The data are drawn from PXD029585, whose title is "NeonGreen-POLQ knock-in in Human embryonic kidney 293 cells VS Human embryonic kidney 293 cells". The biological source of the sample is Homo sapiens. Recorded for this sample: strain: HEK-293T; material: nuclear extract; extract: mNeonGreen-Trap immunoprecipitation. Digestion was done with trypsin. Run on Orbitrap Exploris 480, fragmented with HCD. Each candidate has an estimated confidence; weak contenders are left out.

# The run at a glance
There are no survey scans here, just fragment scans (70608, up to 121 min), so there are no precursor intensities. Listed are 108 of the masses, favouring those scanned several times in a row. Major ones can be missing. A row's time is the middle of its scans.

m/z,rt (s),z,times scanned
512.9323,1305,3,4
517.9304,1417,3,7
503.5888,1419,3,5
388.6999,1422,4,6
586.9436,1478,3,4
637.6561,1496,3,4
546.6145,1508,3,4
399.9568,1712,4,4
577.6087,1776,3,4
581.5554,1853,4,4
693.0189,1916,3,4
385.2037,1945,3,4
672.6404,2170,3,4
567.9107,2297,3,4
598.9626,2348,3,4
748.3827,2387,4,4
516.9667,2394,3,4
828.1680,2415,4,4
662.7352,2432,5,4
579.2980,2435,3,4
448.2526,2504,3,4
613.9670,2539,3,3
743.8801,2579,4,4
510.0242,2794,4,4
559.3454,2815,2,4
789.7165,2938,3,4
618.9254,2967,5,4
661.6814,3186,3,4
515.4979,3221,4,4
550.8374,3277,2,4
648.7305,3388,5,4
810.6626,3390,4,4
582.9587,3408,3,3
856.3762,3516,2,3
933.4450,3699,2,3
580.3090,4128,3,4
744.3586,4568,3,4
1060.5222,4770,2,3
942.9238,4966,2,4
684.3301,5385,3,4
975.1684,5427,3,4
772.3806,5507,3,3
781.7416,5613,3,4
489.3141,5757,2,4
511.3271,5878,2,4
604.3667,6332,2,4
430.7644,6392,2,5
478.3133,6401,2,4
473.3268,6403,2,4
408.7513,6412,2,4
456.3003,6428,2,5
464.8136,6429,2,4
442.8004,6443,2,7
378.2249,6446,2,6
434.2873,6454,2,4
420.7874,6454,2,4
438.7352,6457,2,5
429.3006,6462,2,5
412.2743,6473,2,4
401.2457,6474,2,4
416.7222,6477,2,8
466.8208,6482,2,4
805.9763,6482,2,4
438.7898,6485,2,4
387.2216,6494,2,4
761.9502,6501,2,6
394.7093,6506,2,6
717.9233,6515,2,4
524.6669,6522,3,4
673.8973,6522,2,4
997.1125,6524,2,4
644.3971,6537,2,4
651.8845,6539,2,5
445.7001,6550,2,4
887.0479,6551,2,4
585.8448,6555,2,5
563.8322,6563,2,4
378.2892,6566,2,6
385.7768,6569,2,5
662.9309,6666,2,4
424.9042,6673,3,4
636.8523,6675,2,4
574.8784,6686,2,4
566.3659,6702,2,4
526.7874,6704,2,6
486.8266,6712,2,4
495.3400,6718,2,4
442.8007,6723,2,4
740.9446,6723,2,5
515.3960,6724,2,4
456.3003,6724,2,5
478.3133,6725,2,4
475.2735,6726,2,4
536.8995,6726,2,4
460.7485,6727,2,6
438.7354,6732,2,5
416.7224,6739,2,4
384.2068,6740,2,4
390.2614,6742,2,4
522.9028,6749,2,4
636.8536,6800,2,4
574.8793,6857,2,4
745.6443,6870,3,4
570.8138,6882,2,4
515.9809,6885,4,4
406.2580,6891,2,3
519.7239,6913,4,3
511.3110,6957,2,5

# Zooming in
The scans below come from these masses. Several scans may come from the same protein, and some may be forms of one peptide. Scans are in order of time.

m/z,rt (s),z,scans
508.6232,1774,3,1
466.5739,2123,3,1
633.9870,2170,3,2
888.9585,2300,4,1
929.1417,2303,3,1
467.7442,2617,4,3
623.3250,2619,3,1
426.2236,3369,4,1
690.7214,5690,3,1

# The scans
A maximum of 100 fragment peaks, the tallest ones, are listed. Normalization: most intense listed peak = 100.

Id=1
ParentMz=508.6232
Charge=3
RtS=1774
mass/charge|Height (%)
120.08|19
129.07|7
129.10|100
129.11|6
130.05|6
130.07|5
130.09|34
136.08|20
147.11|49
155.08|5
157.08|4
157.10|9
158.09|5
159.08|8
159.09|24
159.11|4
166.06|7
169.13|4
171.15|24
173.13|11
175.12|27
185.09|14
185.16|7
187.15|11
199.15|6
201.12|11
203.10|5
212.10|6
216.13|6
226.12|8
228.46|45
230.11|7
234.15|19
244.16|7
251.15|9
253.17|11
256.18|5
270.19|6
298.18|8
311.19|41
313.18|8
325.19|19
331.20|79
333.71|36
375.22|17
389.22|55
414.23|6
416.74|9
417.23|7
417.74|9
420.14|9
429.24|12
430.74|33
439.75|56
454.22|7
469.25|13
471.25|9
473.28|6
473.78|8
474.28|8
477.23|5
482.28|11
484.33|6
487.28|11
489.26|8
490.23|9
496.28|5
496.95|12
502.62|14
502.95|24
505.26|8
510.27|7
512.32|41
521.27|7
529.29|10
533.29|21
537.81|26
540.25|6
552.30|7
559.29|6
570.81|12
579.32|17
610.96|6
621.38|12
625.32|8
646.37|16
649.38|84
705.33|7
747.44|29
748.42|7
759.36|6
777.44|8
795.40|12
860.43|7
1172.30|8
ID: LRIEHQTITTPSK
Estimated probability: 0.99
Lower-ranked matches: nothing close
Interpreted peaks: 129.10 (y1-H2O), 649.38 (b5), 331.20 (y3), 439.75 (b7++), 389.22 (b6++), 147.11 (y1), 512.32 (b4), 130.09 (y1-NH3), 430.74 (b7-H2O++), 537.81 (b9-H2O++), 502.95 (parent-NH3+++), 533.29 (y5), 234.15 (y2), 325.19 (b5++), 646.37 (y6), 502.62 (parent-H2O+++), 185.09 (int PS), 621.38 (a5), 429.24 (y8-H2O++), 487.28 (b8-H2O++), 253.17 (b2-NH3), 157.10 (y3-H2O++), 313.18 (y3-H2O), 777.44 (b6), 417.23 (int TITT), 230.11 (int QT), 484.33 (a4), 129.11 (immonium R), 212.10 (int QT-H2O), 270.19 (b2), 216.13 (y2-H2O), 203.10 (int TT)

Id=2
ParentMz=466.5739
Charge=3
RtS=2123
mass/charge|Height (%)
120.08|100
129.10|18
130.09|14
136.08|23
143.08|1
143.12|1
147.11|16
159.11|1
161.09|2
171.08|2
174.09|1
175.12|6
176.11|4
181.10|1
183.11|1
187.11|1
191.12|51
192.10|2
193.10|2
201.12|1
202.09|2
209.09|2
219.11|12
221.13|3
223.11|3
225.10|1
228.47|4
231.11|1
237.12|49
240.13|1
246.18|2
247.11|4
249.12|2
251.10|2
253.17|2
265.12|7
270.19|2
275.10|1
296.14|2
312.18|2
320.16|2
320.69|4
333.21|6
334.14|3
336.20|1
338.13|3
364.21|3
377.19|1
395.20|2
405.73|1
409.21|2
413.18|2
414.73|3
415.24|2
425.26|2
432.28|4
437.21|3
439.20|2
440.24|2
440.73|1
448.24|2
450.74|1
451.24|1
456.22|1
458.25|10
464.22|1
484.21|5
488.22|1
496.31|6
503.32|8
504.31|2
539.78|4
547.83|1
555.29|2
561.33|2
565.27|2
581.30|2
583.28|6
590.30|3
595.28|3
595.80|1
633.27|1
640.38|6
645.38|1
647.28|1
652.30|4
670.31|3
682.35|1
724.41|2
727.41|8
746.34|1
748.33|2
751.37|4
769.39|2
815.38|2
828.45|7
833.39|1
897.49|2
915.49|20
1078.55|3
ID: AFTYSTSHAVSVK
Estimated probability: 0.99
Lower-ranked matches: nothing close
Interpreted peaks: 120.08 (immonium F), 191.12 (a2), 237.12 (int TY-CO), 136.08 (immonium Y), 915.49 (y9), 129.10 (y1-H2O), 147.11 (y1), 130.09 (y1-NH3), 219.11 (b2), 458.25 (y9++), 727.41 (y7), 503.32 (y5), 265.12 (int TY), 828.45 (y8), 333.21 (y3), 640.38 (y6), 432.28 (y4), 539.78 (y10++), 320.69 (y6++), 247.11 (int TY-H2O), 221.13 (int FT-CO), 223.11 (int YS-CO), 414.73 (y8++), 364.21 (y7++), 1078.55 (y10), 590.30 (y11++), 581.30 (y11-H2O++), 312.18 (y6-NH3++), 246.18 (y2), 320.16 (b3), 249.12 (int FT), 395.20 (int SHAV), 897.49 (y9-H2O), 439.20 (b8-H2O++), 296.14 (int SHA), 413.18 (int STSH), 251.10 (int YS), 187.11 (int VS), 225.10 (int SH), 405.73 (y8-H2O++), 159.11 (int VS-CO), 231.11 (int FT-H2O)

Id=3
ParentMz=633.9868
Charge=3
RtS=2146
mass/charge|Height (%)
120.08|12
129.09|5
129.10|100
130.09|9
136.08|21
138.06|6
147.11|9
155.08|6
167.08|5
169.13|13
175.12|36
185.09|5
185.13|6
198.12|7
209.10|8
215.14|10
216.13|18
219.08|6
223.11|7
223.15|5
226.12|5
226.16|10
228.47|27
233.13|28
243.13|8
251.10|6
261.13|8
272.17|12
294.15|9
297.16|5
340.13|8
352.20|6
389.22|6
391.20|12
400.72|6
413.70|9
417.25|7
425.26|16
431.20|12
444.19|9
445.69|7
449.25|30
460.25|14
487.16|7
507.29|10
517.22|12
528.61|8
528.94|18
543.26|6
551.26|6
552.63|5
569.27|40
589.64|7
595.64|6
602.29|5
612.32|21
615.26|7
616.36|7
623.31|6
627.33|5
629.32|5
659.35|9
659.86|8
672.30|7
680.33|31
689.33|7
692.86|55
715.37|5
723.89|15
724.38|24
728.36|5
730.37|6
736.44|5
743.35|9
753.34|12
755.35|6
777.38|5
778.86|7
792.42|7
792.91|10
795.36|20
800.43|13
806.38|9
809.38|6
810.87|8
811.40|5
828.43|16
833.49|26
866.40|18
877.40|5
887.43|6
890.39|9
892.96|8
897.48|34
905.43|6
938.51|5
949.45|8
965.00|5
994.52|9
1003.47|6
ID: M(+15.99)LNTNYHLPPSPKPM(+15.99)K
Estimated probability: 0.99
Lower-ranked matches: nothing close
Interpreted peaks: 129.10 (y1-H2O), 897.48 (y8), 449.25 (y8++), 233.13 (a2), 833.49 (y8-CH4SO), 136.08 (immonium Y), 800.43 (y7), 753.34 (b6), 391.20 (y3), 130.09 (y1-NH3), 294.15 (y2), 147.11 (y1), 890.39 (b7), 261.13 (b2), 417.25 (y8-CH4SO++), 616.36 (y5), 445.69 (b7++), 689.33 (b6-CH4SO), 352.20 (y6++), 400.72 (y7++), 1003.47 (b8), 811.40 (y14-H2O++)
Likely interfering peptide: SKPGAAM(+15.99)VEM(+15.99)ADGYAVDR/3 at m/z 633.96, with 175.12 (y1), 216.13 (b2), 389.22 (y3), 460.25 (y4), 623.31 (y5), 680.33 (y6), 795.36 (y7), 866.40 (y8), 887.43 (b9)

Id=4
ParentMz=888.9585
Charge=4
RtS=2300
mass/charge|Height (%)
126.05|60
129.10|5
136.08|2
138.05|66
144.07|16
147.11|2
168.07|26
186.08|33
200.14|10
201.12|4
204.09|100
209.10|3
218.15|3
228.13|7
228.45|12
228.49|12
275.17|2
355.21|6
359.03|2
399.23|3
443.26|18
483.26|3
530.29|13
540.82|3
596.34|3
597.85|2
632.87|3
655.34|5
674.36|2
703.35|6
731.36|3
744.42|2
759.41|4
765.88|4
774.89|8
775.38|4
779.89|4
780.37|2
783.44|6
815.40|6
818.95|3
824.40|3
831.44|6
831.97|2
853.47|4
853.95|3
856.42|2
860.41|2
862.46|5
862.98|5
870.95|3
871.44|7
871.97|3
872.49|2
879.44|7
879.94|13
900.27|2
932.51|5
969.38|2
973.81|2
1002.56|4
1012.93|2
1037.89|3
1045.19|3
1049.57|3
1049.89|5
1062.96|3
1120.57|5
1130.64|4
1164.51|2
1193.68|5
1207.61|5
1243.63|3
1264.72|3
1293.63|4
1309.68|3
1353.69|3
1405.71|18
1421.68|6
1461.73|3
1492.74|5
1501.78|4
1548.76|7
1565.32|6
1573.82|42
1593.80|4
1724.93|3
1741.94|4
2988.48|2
ID: RLEQQKPTVIATSTTSPTSSTTSTISPAQK + O-linked sugar of composition HexNAc2 (+406.159 Da) (site open)
Estimated probability: 0.90
Lower-ranked matches: nothing close
Interpreted peaks: 204.09 (HexNAc oxonium), 138.05 (HexNAc fragment oxonium), 1573.82 (Y0++), 186.08 (HexNAc-H2O oxonium), 168.07 (HexNAc-2H2O oxonium), 1405.71 (y14), 443.26 (y4), 144.07 (HexNAc fragment oxonium), 530.29 (y5), 783.44 (b6), 831.44 (y25+++), 703.35 (y14++), 1492.74 (y15), 862.46 (b16-H2O++), 655.34 (b5), 1193.68 (b10), 1120.57 (y11), 129.10 (y1-H2O), 932.51 (y9), 1207.61 (y12), 201.12 (int TV), 1741.94 (b16), 1593.80 (y16), 818.95 (b15-H2O++), 1049.57 (Y0+++), 1243.63 (b24-H2O++), 1264.72 (b11), 399.23 (b3), 632.87 (b11++), 540.82 (b9++), 1724.93 (b16-NH3), 744.42 (y7), 275.17 (y2), 147.11 (y1)

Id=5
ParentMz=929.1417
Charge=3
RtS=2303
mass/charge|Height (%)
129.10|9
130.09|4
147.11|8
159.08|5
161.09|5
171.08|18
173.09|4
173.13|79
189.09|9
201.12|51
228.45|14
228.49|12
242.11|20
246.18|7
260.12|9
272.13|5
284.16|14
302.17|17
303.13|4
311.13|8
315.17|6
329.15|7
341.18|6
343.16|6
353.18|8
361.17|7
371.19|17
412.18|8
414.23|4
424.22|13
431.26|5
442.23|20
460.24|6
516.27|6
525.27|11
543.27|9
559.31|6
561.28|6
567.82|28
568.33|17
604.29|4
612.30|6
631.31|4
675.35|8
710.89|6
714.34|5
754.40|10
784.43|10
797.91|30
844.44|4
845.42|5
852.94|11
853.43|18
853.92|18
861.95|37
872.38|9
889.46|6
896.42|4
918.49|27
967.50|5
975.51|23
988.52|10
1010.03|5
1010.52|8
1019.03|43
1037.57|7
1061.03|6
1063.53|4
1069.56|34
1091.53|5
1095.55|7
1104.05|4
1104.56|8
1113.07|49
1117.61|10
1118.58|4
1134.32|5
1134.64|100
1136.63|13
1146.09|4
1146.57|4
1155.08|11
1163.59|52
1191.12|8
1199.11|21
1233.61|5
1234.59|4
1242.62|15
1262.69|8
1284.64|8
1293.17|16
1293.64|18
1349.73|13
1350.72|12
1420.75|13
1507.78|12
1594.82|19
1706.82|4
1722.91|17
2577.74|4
ID: SLTSATSTSNIQSSASQPPRPQQGQVK
Estimated probability: 0.99
Lower-ranked matches: nothing close
Interpreted peaks: 1134.64 (y10), 173.13 (a2), 1163.59 (y22++), 201.12 (b2), 1113.07 (y21++), 1019.03 (y19++), 861.95 (y16++), 1069.56 (y20++), 797.91 (y15++), 567.82 (y10++), 918.49 (y17++), 975.51 (y18++), 1199.11 (y23++), 242.11 (int TSA-H2O), 442.23 (b5-H2O), 1594.82 (y15), 171.08 (int TS-H2O), 853.43 (y16-NH3++), 302.17 (b3), 371.19 (b4-H2O), 1722.91 (y16), 1293.17 (y25++), 1242.62 (y24++), 284.16 (b3-H2O), 1349.73 (y12), 1420.75 (y13), 1507.78 (y14), 1155.08 (y22-NH3++), 852.94 (y16-H2O++), 754.40 (y14++), 1117.61 (y10-NH3), 784.43 (y7), 260.12 (int TSA), 543.27 (b6-H2O), 129.10 (y1-H2O), 189.09 (int TS), 1104.56 (y21-NH3++), 675.35 (y12++), 1010.52 (y19-NH3++), 147.11 (y1), 1262.69 (y11), 1284.64 (y25-NH3++), 361.17 (int TSAT), 246.18 (y2), 1037.57 (y9), 1061.03 (y20-NH3++), 710.89 (y13++), 559.31 (y5), 561.28 (b6), 460.24 (b5), 315.17 (int SNI), 159.08 (int SA), 431.26 (y4), 1010.03 (y19-H2O++), 161.09 (int TS-CO), 1233.61 (y24-H2O++), 1104.05 (y21-H2O++), 173.09 (int AT), 1063.53 (b11), 303.13 (int TSN), 130.09 (y1-NH3), 414.23 (y4-NH3)

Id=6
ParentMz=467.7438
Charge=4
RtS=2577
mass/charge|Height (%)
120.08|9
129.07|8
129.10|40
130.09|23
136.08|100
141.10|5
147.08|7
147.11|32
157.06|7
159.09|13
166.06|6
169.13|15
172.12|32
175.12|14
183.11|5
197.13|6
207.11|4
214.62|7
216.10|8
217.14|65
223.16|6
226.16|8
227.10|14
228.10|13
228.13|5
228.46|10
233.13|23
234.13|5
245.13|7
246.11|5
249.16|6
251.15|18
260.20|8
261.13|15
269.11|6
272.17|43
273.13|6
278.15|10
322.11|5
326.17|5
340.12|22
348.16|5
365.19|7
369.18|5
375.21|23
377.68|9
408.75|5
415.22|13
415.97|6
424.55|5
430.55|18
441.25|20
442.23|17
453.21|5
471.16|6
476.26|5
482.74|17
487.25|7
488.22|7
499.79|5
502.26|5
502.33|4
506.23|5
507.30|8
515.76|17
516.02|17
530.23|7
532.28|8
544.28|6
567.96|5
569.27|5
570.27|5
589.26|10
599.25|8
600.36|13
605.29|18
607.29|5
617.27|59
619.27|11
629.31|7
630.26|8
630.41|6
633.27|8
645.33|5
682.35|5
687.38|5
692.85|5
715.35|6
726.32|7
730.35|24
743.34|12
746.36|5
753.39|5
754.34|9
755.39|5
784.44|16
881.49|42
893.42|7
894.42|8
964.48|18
ID: MLNTNYHLPPSPKPMK
Estimated probability: 0.99
Lower-ranked matches: nothing close
Interpreted peaks: 136.08 (immonium Y), 217.14 (a2), 881.49 (y8), 129.10 (y1-H2O), 147.11 (y1), 375.21 (y3), 130.09 (y1-NH3), 441.25 (y8++), 784.44 (y7), 261.13 (y2-NH3), 600.36 (y5), 278.15 (y2), 245.13 (b2), 687.38 (y6)
Likely interfering peptide: M(+15.99)LSSAYISDHMK/3 at m/z 466.88, with 348.16 (b3), 506.23 (b5), 617.27 (y5), 730.35 (y6), 893.42 (y7)

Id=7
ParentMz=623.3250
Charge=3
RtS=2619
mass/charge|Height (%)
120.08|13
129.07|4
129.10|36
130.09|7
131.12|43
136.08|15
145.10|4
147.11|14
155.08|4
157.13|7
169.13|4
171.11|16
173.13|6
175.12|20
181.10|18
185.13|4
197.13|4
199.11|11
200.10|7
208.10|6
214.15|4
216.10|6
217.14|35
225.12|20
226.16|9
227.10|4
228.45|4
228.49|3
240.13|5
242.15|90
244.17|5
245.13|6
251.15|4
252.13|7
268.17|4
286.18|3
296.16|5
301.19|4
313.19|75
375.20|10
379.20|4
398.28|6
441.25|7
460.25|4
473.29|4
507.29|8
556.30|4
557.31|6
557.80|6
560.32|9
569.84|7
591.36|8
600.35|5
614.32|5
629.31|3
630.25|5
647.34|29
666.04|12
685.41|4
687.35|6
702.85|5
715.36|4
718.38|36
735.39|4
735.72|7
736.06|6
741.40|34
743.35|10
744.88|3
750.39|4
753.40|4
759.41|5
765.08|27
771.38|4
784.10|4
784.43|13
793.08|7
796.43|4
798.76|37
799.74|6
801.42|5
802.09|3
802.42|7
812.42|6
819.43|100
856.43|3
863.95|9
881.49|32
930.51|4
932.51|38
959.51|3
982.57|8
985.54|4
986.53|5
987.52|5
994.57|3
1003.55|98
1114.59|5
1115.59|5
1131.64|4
Same neutral mass as scan 6, in a different charge state. Shared peaks include that scan's b2, y1, y3, y5, y7, y8 and y8++.
ID: MLNTNYHLPPSPKPMK
Estimated probability: 0.90
Lower-ranked matches: nothing close
Interpreted peaks: 129.10 (y1-H2O), 217.14 (a2), 881.49 (y8), 136.08 (immonium Y), 147.11 (y1), 784.43 (y7), 375.20 (y3), 441.25 (y8++), 130.09 (y1-NH3), 245.13 (b2), 557.80 (y10-NH3++), 557.31 (y10-H2O++), 812.42 (y14++), 1115.59 (y10-NH3 13C), 1114.59 (y10-NH3), 600.35 (y5), 1131.64 (y10), 994.57 (y9)
Likely interfering peptide: LQAITASSANLR/2 at m/z 622.85, with 175.12 (y1), 242.15 (b2), 313.19 (b3), 647.34 (y6), 718.38 (y7), 819.43 (y8), 932.51 (y9), 1003.55 (y10)

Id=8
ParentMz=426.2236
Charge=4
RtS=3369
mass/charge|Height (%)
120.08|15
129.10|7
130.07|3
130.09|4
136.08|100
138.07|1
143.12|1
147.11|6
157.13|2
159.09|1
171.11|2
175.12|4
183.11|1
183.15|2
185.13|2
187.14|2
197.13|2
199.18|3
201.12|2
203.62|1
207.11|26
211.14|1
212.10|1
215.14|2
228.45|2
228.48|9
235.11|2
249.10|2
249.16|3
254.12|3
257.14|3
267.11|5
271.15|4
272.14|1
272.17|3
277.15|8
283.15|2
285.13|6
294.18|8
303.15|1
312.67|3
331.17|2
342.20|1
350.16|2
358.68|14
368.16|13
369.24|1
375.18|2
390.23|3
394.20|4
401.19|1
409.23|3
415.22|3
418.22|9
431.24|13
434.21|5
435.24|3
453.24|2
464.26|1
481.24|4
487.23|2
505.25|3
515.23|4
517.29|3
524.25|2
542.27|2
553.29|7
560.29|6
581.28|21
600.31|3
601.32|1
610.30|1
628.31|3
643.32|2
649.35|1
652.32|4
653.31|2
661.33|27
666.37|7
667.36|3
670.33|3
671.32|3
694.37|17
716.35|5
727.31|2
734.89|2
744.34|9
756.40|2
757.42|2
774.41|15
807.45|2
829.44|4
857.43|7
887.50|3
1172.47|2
ID: AYNRFYLLTEHFK
Estimated probability: 0.99
Lower-ranked matches: nothing close
Interpreted peaks: 136.08 (immonium Y), 661.33 (y5), 207.11 (a2), 581.28 (int YNRF), 120.08 (immonium F), 774.41 (y6), 431.24 (y3), 368.16 (int TEH), 418.22 (int NRF), 294.18 (y2), 277.15 (y2-NH3), 129.10 (y1-H2O), 560.29 (y4), 285.13 (int HF), 147.11 (y1), 267.11 (int EH), 434.21 (int YNR), 271.15 (int NR), 481.24 (int LTEH), 130.09 (y1-NH3), 515.23 (int TEHF), 652.32 (b5), 257.14 (int HF-CO), 505.25 (b4), 887.50 (y7), 197.13 (int LT-H2O), 756.40 (y6-H2O), 643.32 (y5-H2O), 235.11 (b2), 542.27 (y4-H2O), 187.14 (int LT-CO), 249.10 (int EH-H2O), 215.14 (int LT), 331.17 (y5++)

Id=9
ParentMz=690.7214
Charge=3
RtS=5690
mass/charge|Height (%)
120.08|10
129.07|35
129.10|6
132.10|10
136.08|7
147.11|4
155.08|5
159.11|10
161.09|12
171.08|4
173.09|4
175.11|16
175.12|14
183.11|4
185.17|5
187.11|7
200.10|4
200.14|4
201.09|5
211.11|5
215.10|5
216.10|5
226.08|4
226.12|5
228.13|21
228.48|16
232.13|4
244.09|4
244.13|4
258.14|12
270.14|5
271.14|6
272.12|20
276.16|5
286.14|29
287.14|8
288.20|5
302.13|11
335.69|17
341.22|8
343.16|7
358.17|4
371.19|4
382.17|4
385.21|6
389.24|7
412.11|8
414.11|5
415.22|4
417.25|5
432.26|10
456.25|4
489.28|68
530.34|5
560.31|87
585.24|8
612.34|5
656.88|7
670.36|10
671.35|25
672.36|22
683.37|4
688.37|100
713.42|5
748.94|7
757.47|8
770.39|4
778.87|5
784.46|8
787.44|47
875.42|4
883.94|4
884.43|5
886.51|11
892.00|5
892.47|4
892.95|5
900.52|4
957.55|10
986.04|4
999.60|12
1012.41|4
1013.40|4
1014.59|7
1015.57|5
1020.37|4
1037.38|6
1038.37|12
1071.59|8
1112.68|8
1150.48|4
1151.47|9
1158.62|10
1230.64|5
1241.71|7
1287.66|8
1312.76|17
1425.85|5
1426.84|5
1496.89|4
ID: VSTSQAAIAELLENIIKNR
Estimated probability: 0.90
Lower-ranked matches: nothing close
Interpreted peaks: 1312.76 (y11), 175.12 (y1), 999.60 (y8), 886.51 (y7), 159.11 (a2), 757.47 (y6), 1112.68 (y9), 784.46 (y14++), 748.94 (y13++), 1241.71 (y10), 656.88 (y11++), 187.11 (b2), 270.14 (b3-H2O), 713.42 (y12++), 1426.84 (y12 13C), 1425.85 (y12), 530.34 (y4), 892.00 (y16++), 417.25 (y3), 986.04 (y18++), 1496.89 (y13)

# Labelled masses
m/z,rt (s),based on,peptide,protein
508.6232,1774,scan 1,LRIEHQTITTPSK,RFC3
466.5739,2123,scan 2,AFTYSTSHAVSVK,ZNF121
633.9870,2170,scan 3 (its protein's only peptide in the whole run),M(+15.99)LNTNYHLPPSPKPM(+15.99)K,MT-ATP8 (rests on one peptide)
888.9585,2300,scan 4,RLEQQKPTVIATSTTSPTSSTTSTISPAQK + O-linked sugar of composition HexNAc2 (+406.159 Da) (site open),BPTF
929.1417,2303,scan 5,SLTSATSTSNIQSSASQPPRPQQGQVK,BPTF
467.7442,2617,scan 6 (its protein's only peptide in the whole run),MLNTNYHLPPSPKPMK,MT-ATP8 (rests on one peptide)
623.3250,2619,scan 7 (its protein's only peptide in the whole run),MLNTNYHLPPSPKPMK,MT-ATP8 (rests on one peptide)
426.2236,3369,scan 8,AYNRFYLLTEHFK,ZNF121
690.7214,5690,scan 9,VSTSQAAIAELLENIIKNR,DEPDC1

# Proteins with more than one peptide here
- Scans 2 and 8: 2 peptides of Zinc finger protein 121 (ZNF121, P58317). These scans cover residues 124-136 and 236-248 of its 390 residues.
- Scans 4 and 5: 2 peptides of Nucleosome-remodeling factor subunit BPTF (BPTF, Q12830). These scans cover residues 2045-2074 and 2246-2272 of its 3046 residues.